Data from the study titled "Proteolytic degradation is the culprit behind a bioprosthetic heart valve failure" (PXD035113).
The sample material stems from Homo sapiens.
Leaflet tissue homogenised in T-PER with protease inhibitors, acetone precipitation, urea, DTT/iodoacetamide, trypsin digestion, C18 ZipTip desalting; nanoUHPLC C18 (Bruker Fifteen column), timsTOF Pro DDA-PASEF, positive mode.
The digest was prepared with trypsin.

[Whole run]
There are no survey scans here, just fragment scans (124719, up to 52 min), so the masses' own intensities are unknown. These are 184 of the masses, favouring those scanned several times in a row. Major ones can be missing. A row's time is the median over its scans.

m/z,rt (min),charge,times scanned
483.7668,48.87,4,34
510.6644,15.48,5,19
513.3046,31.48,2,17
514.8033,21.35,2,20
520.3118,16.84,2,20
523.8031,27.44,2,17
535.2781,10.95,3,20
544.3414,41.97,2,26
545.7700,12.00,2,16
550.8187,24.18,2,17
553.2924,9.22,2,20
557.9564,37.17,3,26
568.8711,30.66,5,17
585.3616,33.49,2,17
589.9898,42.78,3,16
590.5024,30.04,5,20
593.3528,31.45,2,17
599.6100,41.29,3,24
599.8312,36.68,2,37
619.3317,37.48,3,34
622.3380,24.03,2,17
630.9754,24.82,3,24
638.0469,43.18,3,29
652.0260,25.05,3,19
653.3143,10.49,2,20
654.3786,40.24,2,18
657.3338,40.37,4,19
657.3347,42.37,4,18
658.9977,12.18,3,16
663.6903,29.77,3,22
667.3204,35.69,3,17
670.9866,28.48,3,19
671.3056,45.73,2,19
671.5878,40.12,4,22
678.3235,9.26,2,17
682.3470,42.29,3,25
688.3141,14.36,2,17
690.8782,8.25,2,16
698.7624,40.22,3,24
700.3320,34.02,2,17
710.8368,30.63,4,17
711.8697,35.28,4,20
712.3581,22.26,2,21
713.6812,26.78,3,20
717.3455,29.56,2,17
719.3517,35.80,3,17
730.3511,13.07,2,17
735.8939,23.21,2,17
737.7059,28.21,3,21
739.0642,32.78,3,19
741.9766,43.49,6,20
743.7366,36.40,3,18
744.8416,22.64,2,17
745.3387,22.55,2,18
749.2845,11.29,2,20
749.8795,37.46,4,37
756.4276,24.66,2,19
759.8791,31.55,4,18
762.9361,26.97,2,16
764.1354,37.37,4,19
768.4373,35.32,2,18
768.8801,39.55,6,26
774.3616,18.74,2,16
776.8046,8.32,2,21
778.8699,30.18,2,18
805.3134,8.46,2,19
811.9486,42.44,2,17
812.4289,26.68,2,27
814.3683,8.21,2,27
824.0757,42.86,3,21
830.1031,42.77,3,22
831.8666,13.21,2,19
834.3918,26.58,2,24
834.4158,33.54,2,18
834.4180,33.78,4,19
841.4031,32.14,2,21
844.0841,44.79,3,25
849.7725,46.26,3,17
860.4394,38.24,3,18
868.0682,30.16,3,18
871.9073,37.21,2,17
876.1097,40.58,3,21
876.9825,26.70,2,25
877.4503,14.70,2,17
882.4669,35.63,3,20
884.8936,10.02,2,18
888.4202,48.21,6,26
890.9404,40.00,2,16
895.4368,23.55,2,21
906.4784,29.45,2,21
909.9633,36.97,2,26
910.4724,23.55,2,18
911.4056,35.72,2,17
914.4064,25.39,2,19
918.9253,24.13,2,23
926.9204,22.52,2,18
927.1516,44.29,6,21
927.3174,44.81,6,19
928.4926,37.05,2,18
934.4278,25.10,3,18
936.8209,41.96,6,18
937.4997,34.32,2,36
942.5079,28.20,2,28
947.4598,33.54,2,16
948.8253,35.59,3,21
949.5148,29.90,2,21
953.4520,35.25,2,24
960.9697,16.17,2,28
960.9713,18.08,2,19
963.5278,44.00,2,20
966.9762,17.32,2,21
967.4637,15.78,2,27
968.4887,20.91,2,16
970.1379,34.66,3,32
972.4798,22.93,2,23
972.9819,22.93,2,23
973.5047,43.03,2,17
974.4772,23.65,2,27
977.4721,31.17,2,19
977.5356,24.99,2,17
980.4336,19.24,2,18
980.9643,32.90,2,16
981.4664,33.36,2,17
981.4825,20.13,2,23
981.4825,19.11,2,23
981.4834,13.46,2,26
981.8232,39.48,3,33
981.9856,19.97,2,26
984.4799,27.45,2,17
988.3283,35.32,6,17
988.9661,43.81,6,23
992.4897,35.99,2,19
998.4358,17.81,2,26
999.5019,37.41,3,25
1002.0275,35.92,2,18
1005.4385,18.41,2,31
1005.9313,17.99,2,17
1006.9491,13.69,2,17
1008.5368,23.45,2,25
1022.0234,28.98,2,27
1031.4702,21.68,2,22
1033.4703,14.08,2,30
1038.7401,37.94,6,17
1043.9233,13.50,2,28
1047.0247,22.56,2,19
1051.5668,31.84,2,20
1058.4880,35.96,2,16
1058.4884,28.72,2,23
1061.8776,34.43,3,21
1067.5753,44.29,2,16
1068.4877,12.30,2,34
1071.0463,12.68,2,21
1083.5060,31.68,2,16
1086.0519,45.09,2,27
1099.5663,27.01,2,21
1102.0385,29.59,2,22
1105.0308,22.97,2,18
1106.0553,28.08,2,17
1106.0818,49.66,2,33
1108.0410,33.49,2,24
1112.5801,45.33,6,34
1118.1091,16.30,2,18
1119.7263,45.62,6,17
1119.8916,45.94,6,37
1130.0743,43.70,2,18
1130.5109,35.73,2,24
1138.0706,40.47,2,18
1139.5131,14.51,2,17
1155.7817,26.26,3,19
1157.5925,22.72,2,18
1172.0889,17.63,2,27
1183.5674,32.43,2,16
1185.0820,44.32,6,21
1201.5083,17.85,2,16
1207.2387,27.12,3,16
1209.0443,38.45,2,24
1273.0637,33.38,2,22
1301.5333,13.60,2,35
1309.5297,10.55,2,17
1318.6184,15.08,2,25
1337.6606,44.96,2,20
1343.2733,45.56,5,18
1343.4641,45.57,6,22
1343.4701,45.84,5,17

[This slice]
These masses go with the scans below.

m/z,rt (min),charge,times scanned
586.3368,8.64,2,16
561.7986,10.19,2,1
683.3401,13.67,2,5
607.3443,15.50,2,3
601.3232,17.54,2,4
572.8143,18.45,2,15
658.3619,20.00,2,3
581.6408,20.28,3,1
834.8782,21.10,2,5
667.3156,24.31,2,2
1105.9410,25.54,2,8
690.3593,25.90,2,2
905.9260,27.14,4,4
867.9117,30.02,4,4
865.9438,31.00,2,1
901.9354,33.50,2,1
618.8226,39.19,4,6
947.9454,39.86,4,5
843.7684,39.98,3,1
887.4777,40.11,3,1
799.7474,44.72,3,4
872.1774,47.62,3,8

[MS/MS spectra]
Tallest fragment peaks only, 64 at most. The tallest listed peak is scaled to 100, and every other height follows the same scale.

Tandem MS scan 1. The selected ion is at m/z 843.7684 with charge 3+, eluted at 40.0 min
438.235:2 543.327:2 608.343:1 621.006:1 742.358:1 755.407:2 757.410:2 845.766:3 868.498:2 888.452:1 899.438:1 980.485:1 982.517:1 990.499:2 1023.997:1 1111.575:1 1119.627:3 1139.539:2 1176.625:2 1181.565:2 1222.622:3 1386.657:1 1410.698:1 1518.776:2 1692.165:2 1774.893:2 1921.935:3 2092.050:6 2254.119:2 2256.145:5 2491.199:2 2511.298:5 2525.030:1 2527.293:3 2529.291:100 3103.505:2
First choice: [+57.0215]-YRTDTGFLQTLGHNLFGIYQK
Assignment confidence: 35%
Peak annotations: {"438.235": "y3", "608.343": "y5", "755.407": "y6", "868.498": "y7", "982.517": "y8", "1139.539": "b9", "1176.625": "y10", "1410.698": "b12", "1518.776": "y13", "1774.893": "b15", "1921.935": "b16", "2092.050": "b18", "2529.291": "p"}

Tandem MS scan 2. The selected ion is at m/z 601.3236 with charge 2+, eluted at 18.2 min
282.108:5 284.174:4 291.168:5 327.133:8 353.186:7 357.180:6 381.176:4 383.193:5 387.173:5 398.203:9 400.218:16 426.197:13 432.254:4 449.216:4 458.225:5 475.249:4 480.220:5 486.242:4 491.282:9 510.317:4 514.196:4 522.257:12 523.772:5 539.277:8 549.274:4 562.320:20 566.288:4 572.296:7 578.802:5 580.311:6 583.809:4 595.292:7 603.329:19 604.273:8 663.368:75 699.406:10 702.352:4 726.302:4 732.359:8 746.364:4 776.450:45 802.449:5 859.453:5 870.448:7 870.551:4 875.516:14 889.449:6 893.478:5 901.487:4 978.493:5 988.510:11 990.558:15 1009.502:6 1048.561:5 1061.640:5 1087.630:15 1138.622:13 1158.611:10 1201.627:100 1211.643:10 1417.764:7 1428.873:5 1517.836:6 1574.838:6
First choice: [+57.0215]-GPDVLTATVSGK
Assignment confidence: 60%
Peak annotations: {"291.168": "y3", "327.133": "b3", "398.203": "a4", "426.197": "b4", "491.282": "y5", "539.277": "b5", "562.320": "y6", "663.368": "y7", "776.450": "y8", "875.516": "y9", "893.478": "b9-H2O", "990.558": "y10"}

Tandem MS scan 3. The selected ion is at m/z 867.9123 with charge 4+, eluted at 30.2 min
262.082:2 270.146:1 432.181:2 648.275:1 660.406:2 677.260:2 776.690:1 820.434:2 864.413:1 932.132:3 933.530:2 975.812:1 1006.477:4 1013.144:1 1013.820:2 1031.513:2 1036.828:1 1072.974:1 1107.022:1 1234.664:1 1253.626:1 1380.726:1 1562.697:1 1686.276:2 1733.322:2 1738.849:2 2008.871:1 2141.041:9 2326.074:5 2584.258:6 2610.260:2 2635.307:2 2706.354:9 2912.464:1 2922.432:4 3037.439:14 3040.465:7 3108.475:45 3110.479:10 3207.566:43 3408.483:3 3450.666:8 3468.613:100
First choice: TC[+57.0215]VADESAENC[+57.0215]DKSLH[+57.0215]TLFGDKLC[+57.0215]TVATLR
Assignment confidence: 15%
Not ruled out: TC[+57.0215]VADESAENC[+57.0215]DK[+57.0215]SLHTLFGDKLC[+57.0215]TVATLR [10%]; TC[+57.0215]VADESAENC[+57.0215]D[+57.0215]KSLHTLFGDKLC[+57.0215]TVATLR [5%]
Peak annotations (top candidate): {"262.082": "b2", "660.406": "y6", "820.434": "y7", "933.530": "y8", "1013.144": "y26^3+", "1036.828": "y27^3+", "1253.626": "y21^2+", "1380.726": "y12", "2635.307": "y22", "2706.354": "y23", "2922.432": "y25", "3037.439": "y26", "3108.475": "y27", "3207.566": "y28", "3468.613": "p"}

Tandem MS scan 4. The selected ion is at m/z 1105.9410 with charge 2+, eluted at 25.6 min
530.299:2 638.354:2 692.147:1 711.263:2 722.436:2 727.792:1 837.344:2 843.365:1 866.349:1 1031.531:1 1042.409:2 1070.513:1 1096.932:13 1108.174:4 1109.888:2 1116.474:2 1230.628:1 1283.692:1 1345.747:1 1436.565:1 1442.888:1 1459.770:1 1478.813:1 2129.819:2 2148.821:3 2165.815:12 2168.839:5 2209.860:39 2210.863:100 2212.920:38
First choice: unassigned

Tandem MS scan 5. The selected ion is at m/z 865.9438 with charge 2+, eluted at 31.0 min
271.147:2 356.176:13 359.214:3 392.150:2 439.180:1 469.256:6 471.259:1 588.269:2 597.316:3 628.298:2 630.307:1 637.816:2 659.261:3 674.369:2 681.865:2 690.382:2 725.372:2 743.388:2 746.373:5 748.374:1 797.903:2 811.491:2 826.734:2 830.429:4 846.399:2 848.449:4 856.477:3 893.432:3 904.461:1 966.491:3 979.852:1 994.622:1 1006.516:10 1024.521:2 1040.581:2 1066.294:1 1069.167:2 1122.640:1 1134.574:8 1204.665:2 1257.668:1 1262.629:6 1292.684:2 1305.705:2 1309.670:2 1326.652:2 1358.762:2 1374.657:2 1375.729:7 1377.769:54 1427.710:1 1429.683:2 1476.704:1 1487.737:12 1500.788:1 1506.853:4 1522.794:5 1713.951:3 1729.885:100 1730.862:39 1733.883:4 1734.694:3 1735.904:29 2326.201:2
First choice: AHFLQGALFEEELAR
Assignment confidence: 99%
Peak annotations: {"356.176": "b3", "469.256": "b4", "471.259": "y4-NH3", "597.316": "b5", "725.372": "b7", "746.373": "y6", "830.429": "y14^2+", "893.432": "y7", "1006.516": "y8", "1134.574": "y10", "1262.629": "y11", "1375.729": "y12", "1522.794": "y13"}

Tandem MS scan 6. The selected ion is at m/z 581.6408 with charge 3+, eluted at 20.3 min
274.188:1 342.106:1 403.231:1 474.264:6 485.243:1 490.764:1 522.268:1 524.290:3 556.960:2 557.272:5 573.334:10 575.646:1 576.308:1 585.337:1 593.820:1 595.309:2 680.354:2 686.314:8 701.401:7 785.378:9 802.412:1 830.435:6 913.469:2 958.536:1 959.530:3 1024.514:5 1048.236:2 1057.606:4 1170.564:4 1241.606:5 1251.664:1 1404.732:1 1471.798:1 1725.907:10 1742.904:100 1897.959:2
First choice: [+57.0215]-DRLDEVKEQVAEVR
Assignment confidence: 50%
Not ruled out: DRLD[+57.0215]EVKEQVAEVR [10%]; D[+57.0215]RLDEVKEQVAEVR [10%]
Peak annotations (top candidate): {"274.188": "y2", "403.231": "y3", "474.264": "y4", "524.290": "y13^3+", "557.272": "b4", "573.334": "y5", "575.646": "p-H2O^3+", "593.820": "y10^2+", "686.314": "b5", "701.401": "y6", "785.378": "b6", "830.435": "y7", "913.469": "b7", "958.536": "y8", "1024.514": "b8-H2O", "1057.606": "y9", "1170.564": "b9", "1742.904": "p"}

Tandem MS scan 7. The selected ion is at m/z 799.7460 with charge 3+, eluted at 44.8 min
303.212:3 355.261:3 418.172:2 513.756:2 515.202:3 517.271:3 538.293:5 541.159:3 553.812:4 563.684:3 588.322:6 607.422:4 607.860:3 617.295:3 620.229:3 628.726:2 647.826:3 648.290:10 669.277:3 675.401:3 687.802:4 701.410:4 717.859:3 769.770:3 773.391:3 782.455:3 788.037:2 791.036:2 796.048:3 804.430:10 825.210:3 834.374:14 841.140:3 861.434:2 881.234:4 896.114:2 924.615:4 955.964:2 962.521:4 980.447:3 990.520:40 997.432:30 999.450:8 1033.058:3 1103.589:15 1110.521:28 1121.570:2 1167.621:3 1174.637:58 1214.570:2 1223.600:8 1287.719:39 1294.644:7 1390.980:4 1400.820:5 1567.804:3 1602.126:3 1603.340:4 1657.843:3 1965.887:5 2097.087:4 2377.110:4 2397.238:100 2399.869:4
First choice: [-17.0265]-QPPGKALEWLALIYWDDDKR
Assignment confidence: 90%
Peak annotations: {"303.212": "y2", "647.826": "y10^2+", "648.290": "y5", "804.430": "b8", "834.374": "y6", "990.520": "b9", "997.432": "y7", "1103.589": "b10", "1110.521": "y8", "1174.637": "b11", "1223.600": "y9", "1287.719": "b12", "1294.644": "y10", "1400.820": "b13", "2397.238": "p"}

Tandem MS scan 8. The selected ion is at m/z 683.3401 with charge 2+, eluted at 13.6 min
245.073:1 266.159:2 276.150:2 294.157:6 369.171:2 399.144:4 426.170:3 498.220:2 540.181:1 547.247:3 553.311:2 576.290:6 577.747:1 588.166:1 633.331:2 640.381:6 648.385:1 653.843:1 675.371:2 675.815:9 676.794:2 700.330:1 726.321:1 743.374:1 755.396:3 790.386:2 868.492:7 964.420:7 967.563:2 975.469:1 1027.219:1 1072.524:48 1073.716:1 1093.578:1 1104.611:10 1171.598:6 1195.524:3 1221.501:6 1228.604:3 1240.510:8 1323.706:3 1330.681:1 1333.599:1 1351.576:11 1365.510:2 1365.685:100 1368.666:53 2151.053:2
First choice: HGVPGQVDAAMAGR
Assignment confidence: 90%
Peak annotations: {"266.159": "a3", "294.157": "b3", "576.290": "b6", "790.386": "b8", "975.469": "y10", "1072.524": "y11", "1171.598": "y12", "1228.604": "y13"}

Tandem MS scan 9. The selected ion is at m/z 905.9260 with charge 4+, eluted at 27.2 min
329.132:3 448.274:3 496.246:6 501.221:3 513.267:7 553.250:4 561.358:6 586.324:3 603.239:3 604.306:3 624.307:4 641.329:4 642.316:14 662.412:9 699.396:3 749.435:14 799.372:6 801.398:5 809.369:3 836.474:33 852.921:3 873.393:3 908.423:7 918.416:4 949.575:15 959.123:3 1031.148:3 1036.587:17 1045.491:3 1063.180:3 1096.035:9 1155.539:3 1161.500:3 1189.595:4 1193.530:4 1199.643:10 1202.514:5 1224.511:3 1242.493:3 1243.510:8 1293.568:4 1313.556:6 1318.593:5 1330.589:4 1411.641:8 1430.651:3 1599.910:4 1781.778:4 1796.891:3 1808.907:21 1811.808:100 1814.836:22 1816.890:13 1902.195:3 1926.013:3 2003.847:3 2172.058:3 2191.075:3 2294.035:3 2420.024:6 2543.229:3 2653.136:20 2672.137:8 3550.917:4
First choice: VDNALQSGN[+0.9840]SQESVTEQDSKDSTYSLSSTLTLSK
Assignment confidence: 45%
Not ruled out: VDNALQSGNSQESVTEQDSKDSTYSLSSTLTLSK isolated at M+1 [20%]; VDNALQSGNSQ[+0.9840]ESVTEQDSKDSTYSLSSTLTLSK [10%]; VDNALQ[+0.9840]SGNSQESVTEQDSKDSTYSLSSTLTLSK [5%]
Peak annotations (top candidate): {"448.274": "y4", "496.246": "b5-NH3", "513.267": "b5", "561.358": "y5", "624.307": "b6-NH3", "641.329": "b6", "662.412": "y6", "749.435": "y7", "836.474": "y8", "949.575": "y9", "1036.587": "y10", "1045.491": "y19^2+", "1096.035": "y20^2+", "1199.643": "y11", "1202.514": "b23-H2O^2+", "1313.556": "b13-H2O", "1430.651": "b14", "2191.075": "y20", "2672.137": "b25"}

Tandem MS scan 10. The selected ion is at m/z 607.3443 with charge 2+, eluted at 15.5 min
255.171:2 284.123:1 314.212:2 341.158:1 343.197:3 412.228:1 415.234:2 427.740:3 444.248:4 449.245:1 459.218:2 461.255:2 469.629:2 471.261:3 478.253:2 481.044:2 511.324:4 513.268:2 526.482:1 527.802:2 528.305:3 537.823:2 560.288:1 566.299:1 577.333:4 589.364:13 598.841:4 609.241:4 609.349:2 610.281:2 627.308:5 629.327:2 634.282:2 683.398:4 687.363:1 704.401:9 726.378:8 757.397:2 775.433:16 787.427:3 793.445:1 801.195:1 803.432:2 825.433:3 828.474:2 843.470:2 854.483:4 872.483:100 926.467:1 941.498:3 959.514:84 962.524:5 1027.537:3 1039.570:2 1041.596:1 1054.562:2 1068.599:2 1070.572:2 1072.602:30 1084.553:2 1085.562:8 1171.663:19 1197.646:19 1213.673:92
First choice: [+42.0106]-VLSPADKTNVK
Assignment confidence: 99%
Peak annotations: {"255.171": "b2", "284.123": "internal-PAD", "314.212": "a3", "343.197": "y3-NH3", "427.740": "b8^2+", "444.248": "y4-NH3", "459.218": "internal-DKTN", "471.261": "y9-H2O^2+", "513.268": "internal-PADKT", "527.802": "y10-H2O^2+", "589.364": "y5", "598.841": "p-NH3^2+", "627.308": "internal-PADKTN", "687.363": "y6-NH3", "704.401": "y6", "775.433": "y7", "854.483": "y8-H2O", "872.483": "y8", "941.498": "y9-H2O", "959.514": "y9", "1072.602": "y10"}

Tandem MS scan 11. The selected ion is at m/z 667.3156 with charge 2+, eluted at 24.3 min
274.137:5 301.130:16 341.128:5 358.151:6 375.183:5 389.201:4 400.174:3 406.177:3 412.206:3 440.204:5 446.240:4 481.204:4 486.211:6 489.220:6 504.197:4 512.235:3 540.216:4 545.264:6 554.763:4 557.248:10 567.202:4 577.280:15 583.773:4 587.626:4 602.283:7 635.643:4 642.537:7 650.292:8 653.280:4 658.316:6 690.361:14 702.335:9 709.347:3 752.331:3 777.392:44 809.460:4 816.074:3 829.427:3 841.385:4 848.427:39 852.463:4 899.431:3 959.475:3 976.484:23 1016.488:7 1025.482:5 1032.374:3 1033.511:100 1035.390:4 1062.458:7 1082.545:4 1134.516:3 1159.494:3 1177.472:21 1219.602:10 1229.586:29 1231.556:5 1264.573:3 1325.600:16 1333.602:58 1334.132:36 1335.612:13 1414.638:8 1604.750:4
First choice: NWGQASLEC[+57.0215]LR
Assignment confidence: 90%
Peak annotations: {"301.130": "b2", "341.128": "b3-NH3", "358.151": "b3", "389.201": "y6^2+", "486.211": "b4", "540.216": "b5-NH3", "557.248": "b5", "577.280": "y4", "658.316": "p-H2O^2+", "690.361": "y5", "777.392": "y6", "848.427": "y7", "976.484": "y8", "1016.488": "y9-NH3", "1033.511": "y9", "1219.602": "y10"}

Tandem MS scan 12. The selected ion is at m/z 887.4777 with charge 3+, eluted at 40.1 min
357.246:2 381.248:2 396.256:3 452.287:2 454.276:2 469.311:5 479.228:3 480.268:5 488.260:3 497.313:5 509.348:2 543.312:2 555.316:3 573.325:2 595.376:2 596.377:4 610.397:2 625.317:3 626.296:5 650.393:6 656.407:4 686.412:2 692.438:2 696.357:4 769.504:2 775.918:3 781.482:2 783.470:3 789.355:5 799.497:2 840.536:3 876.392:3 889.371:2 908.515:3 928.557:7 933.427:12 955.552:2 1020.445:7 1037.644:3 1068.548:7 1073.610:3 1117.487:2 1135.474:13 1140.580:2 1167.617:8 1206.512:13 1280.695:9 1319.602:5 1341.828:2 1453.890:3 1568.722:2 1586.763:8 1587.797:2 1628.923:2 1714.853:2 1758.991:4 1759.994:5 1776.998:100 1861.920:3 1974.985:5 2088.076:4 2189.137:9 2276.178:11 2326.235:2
First choice: VATLSTLLFKPAVIADSGSYFC[+57.0215]TAK
Assignment confidence: 90%
Peak annotations: {"381.248": "internal-PAVI", "452.287": "internal-PAVIA", "479.228": "y4", "555.316": "b6-H2O", "573.325": "b6", "626.296": "y5", "686.412": "b7", "781.482": "b8-H2O", "789.355": "y6", "799.497": "b8", "876.392": "y7", "928.557": "b9-H2O", "933.427": "y8", "1020.445": "y9", "1135.474": "y10", "1206.512": "y11", "1319.602": "y12", "1341.828": "b13", "1568.722": "y15-H2O", "1586.763": "y15", "1714.853": "y16", "1861.920": "y17", "1974.985": "y18", "2088.076": "y19", "2189.137": "y20", "2276.178": "y21"}

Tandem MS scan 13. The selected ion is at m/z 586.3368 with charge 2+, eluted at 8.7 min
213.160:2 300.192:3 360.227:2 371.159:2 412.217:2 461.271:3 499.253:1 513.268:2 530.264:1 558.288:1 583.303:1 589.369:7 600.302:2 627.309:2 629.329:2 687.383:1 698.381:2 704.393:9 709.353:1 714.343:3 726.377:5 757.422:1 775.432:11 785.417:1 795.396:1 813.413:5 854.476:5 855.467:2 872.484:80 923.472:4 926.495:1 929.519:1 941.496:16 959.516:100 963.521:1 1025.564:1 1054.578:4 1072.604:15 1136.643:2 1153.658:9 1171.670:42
Against scan 10, the neutral mass is about 42.01 Da lighter. Shared peaks include that scan's y5, y6, y7, y8, y9 and y10. Moved by the same mass: that scan's b2 to 213.160.
First choice: VLSPADKTNVK
Assignment confidence: 99%
Peak annotations: {"213.160": "b2", "300.192": "b3", "360.227": "y3", "371.159": "internal-SPAD", "412.217": "internal-PADK", "461.271": "y4", "513.268": "internal-PADKT", "583.303": "b6", "589.369": "y5", "627.309": "internal-PADKTN", "704.393": "y6", "757.422": "y7-H2O", "775.432": "y7", "854.476": "y8-H2O", "872.484": "y8", "926.495": "b9", "959.516": "y9", "1025.564": "b10", "1072.604": "y10", "1171.670": "p"}

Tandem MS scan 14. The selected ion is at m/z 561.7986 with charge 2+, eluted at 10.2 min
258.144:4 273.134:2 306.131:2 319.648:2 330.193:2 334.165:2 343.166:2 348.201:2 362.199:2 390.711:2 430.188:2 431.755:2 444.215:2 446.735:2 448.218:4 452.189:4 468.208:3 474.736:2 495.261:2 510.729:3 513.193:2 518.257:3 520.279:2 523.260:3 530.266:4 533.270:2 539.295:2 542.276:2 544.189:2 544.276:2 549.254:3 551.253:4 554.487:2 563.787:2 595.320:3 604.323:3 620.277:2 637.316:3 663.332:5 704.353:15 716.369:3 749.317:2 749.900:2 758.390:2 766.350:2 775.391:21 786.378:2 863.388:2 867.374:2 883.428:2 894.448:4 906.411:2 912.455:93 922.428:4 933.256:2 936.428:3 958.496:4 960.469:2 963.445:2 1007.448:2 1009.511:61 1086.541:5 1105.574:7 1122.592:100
First choice: LPHANEVSQK
Assignment confidence: 99%
Peak annotations: {"258.144": "y2-NH3", "330.193": "b3-H2O", "348.201": "b3", "362.199": "y3", "430.188": "internal-NEVS", "448.218": "y8-NH3^2+", "452.189": "internal-HANE", "533.270": "b5", "704.353": "y6", "775.391": "y7", "894.448": "y8-H2O", "912.455": "y8", "1009.511": "y9", "1122.592": "p"}

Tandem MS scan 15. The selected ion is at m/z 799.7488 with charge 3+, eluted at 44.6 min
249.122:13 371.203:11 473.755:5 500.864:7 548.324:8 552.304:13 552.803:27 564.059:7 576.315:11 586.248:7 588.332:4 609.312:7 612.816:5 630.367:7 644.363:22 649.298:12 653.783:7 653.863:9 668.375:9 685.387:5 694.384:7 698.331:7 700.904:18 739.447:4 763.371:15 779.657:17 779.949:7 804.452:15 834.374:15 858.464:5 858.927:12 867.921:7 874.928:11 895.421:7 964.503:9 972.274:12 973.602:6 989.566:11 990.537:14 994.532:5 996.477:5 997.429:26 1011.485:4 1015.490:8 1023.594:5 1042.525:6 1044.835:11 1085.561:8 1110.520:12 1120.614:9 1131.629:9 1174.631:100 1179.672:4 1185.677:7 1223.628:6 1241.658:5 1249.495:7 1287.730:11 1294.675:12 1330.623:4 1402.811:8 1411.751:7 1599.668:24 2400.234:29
The same precursor as scan 7 and at about the same time. The peaks in common include that scan's b11, b12, y6, y7 and y8.
First choice: [-17.0265]-QPPGKALEWLALIYWDDDKR
Assignment confidence: 90%
Peak annotations: {"552.304": "b10^2+", "644.363": "b12^2+", "700.904": "b13^2+", "834.374": "y6", "997.429": "y7", "1085.561": "b10-H2O", "1110.520": "y8", "1174.631": "b11", "1223.628": "y9", "1287.730": "b12"}

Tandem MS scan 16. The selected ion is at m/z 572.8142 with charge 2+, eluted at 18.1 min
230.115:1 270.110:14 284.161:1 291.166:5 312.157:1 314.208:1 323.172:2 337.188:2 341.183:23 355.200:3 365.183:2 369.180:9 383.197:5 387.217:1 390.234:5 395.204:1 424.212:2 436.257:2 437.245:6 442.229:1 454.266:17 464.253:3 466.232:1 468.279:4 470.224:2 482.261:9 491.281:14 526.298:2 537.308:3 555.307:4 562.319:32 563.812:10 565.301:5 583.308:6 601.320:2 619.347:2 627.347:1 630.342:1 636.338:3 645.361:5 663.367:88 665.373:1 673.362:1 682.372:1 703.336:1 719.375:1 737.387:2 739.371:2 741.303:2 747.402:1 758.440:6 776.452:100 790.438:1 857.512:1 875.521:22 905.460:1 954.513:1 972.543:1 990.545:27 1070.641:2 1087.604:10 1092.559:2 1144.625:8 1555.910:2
First choice: GPDVLTATVSGK
Assignment confidence: 99%
Peak annotations: {"270.110": "b3", "291.166": "y3", "312.157": "internal-PDV", "314.208": "internal-VLT", "341.183": "a4", "369.180": "b4", "390.234": "y4", "454.266": "a5", "464.253": "b5-H2O", "482.261": "b5", "491.281": "y5", "562.319": "y6", "563.812": "p-H2O^2+", "565.301": "b6-H2O", "583.308": "b6", "636.338": "b7-H2O", "645.361": "y7-H2O", "663.367": "y7", "737.387": "b8-H2O", "758.440": "y8-H2O", "776.452": "y8", "857.512": "y9-H2O", "875.521": "y9", "972.543": "y10-H2O", "990.545": "y10", "1087.604": "y11", "1144.625": "p"}

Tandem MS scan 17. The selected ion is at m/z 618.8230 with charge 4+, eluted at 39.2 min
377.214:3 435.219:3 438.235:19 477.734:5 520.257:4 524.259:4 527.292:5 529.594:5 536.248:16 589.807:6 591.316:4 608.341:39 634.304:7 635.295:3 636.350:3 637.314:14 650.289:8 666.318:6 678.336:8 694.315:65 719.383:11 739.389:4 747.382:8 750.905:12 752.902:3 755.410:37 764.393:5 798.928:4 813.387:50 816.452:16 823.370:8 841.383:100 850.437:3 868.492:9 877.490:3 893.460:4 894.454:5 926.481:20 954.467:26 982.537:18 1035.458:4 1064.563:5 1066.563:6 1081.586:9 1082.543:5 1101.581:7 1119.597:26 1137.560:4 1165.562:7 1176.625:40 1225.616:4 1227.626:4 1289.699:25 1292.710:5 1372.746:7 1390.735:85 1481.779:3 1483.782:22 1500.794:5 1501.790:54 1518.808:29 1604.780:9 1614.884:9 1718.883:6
First choice: YRTDTGFLQTLGHNLFGIYQK
Assignment confidence: 99%
Peak annotations: {"438.235": "y3", "477.734": "b8^2+", "536.248": "b4", "591.316": "y5-NH3", "608.341": "y5", "666.318": "a6", "694.315": "b6", "750.905": "y13-H2O^2+", "755.410": "y6", "813.387": "a7", "816.452": "y14^2+", "823.370": "b7-H2O", "841.383": "b7", "850.437": "b15-H2O^2+", "868.492": "y7", "954.467": "b8", "982.537": "y8", "1119.597": "y9", "1165.562": "b10-H2O", "1176.625": "y10", "1289.699": "y11", "1372.746": "y12-H2O", "1390.735": "y12", "1500.794": "y13-H2O", "1501.790": "y13-NH3", "1518.808": "y13", "1604.780": "b14"}

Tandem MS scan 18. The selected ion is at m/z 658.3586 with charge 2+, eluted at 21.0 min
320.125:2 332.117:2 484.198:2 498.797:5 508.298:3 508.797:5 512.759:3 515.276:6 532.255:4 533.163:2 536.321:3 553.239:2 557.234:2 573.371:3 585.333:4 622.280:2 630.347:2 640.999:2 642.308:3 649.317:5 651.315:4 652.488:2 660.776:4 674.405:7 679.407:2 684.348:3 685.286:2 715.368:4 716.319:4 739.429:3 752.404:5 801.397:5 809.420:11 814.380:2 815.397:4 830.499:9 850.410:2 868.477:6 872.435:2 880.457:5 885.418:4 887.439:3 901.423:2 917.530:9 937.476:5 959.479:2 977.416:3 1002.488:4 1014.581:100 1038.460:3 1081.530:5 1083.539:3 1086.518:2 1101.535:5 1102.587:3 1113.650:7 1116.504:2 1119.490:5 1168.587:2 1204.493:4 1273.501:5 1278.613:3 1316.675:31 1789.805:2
First choice: SDVPSGVTEVVVK
Assignment confidence: 99%
Peak annotations: {"642.308": "b7", "674.405": "y6", "830.499": "y8", "917.530": "y9", "1014.581": "y10", "1113.650": "y11"}

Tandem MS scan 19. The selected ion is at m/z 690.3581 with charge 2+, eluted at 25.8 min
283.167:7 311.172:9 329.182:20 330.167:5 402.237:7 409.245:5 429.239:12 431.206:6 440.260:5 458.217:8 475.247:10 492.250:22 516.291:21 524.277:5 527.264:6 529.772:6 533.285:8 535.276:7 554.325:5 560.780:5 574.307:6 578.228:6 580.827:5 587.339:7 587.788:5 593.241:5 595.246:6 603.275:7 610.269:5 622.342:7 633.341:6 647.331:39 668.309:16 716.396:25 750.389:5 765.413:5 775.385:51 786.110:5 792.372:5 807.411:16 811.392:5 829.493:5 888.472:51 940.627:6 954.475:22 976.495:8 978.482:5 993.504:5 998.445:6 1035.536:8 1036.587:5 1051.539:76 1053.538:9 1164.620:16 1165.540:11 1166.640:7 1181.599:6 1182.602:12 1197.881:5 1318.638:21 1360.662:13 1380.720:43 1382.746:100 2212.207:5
First choice: NTLYLQMNNLR
Assignment confidence: 99%
Peak annotations: {"311.172": "b3-H2O", "329.182": "b3", "492.250": "b4", "516.291": "y4", "574.307": "y9-NH3^2+", "633.341": "y10^2+", "647.331": "y5", "775.385": "y6", "888.472": "y7", "978.482": "b8", "1051.539": "y8", "1164.620": "y9"}

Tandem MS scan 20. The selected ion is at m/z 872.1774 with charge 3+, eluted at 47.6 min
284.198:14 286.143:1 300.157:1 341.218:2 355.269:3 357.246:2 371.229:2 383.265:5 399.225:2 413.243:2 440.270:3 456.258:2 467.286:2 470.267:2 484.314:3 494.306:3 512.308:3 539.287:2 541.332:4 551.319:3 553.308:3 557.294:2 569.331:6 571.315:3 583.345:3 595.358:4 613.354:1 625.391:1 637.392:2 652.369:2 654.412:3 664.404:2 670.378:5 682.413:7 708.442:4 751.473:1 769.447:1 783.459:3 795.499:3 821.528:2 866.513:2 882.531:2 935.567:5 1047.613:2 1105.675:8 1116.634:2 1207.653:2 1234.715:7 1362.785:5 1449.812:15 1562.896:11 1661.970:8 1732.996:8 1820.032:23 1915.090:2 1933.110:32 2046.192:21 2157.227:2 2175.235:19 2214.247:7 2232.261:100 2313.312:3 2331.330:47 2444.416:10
First choice: GLLVGEILSAVLSQEGINILTHLPK
Assignment confidence: 99%
Peak annotations: {"284.198": "b3", "300.157": "internal-GEI", "341.218": "internal-INI", "355.269": "a4", "357.246": "y3", "371.229": "internal-LSAV", "383.265": "b4", "399.225": "internal-LVGE", "413.243": "internal-GEIL", "494.306": "y4", "541.332": "a6", "551.319": "b6-H2O", "569.331": "b6", "595.358": "y5", "664.404": "b7-H2O", "682.413": "b7", "708.442": "y6", "795.499": "b8", "821.528": "y7", "866.513": "p-NH3^3+", "882.531": "b9", "935.567": "y8", "1105.675": "y10", "1116.634": "y21^2+", "1234.715": "y11", "1362.785": "y12", "1449.812": "y13", "1562.896": "y14", "1661.970": "y15", "1732.996": "y16", "1820.032": "y17", "1915.090": "y18-H2O", "1933.110": "y18", "2046.192": "y19", "2157.227": "y20-H2O", "2175.235": "y20", "2214.247": "y21-H2O", "2232.261": "y21", "2313.312": "y22-H2O", "2331.330": "y22", "2444.416": "y23"}

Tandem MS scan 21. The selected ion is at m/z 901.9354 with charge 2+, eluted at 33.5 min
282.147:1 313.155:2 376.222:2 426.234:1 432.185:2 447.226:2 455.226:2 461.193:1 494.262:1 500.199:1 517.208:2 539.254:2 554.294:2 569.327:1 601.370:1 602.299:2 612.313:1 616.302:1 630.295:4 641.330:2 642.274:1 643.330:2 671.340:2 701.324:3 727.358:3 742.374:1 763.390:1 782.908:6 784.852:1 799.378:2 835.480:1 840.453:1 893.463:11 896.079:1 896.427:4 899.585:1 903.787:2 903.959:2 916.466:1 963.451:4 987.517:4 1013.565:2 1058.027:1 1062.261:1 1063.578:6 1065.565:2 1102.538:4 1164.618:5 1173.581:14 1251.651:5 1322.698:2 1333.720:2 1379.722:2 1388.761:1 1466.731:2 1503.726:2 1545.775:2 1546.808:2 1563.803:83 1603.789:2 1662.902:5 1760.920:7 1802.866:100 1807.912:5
First choice: PTTC[+57.0215]GIADFLSTYQTK
Assignment confidence: 90%
Peak annotations: {"282.147": "b3-H2O", "376.222": "y3", "494.262": "y8^2+", "517.208": "b5", "602.299": "a6", "630.295": "b6", "701.324": "b7", "727.358": "y6", "840.453": "y7", "987.517": "y8", "1102.538": "y9", "1173.581": "y10", "1503.726": "y13", "1802.866": "p"}

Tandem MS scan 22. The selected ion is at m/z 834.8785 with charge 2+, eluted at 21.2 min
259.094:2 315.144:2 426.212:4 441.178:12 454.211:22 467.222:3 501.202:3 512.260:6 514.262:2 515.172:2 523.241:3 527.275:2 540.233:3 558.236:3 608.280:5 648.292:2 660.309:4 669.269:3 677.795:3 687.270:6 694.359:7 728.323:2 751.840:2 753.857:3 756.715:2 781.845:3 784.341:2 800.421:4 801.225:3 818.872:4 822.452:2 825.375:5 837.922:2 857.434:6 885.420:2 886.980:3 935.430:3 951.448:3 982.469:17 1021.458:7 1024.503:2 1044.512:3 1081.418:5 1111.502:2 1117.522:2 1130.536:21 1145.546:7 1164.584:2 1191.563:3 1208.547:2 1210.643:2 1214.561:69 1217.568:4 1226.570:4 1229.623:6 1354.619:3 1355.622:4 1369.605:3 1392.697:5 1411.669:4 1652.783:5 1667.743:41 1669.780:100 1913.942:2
First choice: WQQDEPPQSPWDR
Assignment confidence: 35%
Peak annotations: {"315.144": "b2", "558.236": "b4", "660.309": "y5", "669.269": "b5-H2O", "677.795": "y11^2+", "687.270": "b5", "784.341": "b6", "885.420": "y7", "982.469": "y8", "1111.502": "y9", "1208.547": "y10-H2O", "1354.619": "y11", "1355.622": "y11 isotope"}

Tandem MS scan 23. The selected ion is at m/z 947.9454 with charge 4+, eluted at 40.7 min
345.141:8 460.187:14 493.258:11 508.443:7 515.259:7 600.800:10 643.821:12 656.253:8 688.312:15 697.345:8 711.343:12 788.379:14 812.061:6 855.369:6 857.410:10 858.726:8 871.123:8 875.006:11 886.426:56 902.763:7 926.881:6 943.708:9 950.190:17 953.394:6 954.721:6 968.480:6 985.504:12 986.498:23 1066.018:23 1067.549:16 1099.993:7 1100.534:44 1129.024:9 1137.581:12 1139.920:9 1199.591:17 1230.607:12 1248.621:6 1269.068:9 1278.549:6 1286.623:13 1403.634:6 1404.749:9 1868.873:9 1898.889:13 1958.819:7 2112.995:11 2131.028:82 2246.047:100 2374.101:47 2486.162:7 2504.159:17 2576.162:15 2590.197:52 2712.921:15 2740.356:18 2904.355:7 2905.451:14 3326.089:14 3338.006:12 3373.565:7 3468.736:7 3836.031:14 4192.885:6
First choice: TPEVTC[+57.0215]VVVDVSQEDPEVQFNWYVDGVEVHNAK
Assignment confidence: 90%
Peak annotations: {"345.141": "internal-SQE", "886.426": "b8", "943.708": "p-NH3^4+", "968.480": "y9", "985.504": "b9", "1066.018": "y18^2+", "1067.549": "y10", "1100.534": "b10", "1199.591": "b11", "1230.607": "y11", "1286.623": "b12", "2112.995": "y18-H2O", "2131.028": "y18", "2246.047": "y19", "2486.162": "y21-NH3", "2590.197": "y22"}

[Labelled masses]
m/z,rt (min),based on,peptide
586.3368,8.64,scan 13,VLSPADKTNVK
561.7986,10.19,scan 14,LPHANEVSQK
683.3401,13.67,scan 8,HGVPGQVDAAMAGR
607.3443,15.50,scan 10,[+42.0106]-VLSPADKTNVK
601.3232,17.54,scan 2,[+57.0215]-GPDVLTATVSGK (uncertain)
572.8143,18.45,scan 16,GPDVLTATVSGK
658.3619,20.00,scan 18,SDVPSGVTEVVVK
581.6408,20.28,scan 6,[+57.0215]-DRLDEVKEQVAEVR (only a guess)
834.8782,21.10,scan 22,WQQDEPPQSPWDR (only a guess)
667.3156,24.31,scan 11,NWGQASLEC[+57.0215]LR
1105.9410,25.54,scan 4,unknown
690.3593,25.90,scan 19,NTLYLQMNNLR
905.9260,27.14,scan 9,VDNALQSGN[+0.9840]SQESVTEQDSKDSTYSLSSTLTLSK (modification uncertain)
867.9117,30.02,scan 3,TC[+57.0215]VADESAENC[+57.0215]DKSLH[+57.0215]TLFGDKLC[+57.0215]TVATLR (only a guess)
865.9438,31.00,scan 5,AHFLQGALFEEELAR
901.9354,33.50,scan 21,PTTC[+57.0215]GIADFLSTYQTK
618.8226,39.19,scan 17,YRTDTGFLQTLGHNLFGIYQK
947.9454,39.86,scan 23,TPEVTC[+57.0215]VVVDVSQEDPEVQFNWYVDGVEVHNAK
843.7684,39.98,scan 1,[+57.0215]-YRTDTGFLQTLGHNLFGIYQK (only a guess)
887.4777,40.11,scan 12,VATLSTLLFKPAVIADSGSYFC[+57.0215]TAK
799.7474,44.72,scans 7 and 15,[-17.0265]-QPPGKALEWLALIYWDDDKR
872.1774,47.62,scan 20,GLLVGEILSAVLSQEGINILTHLPK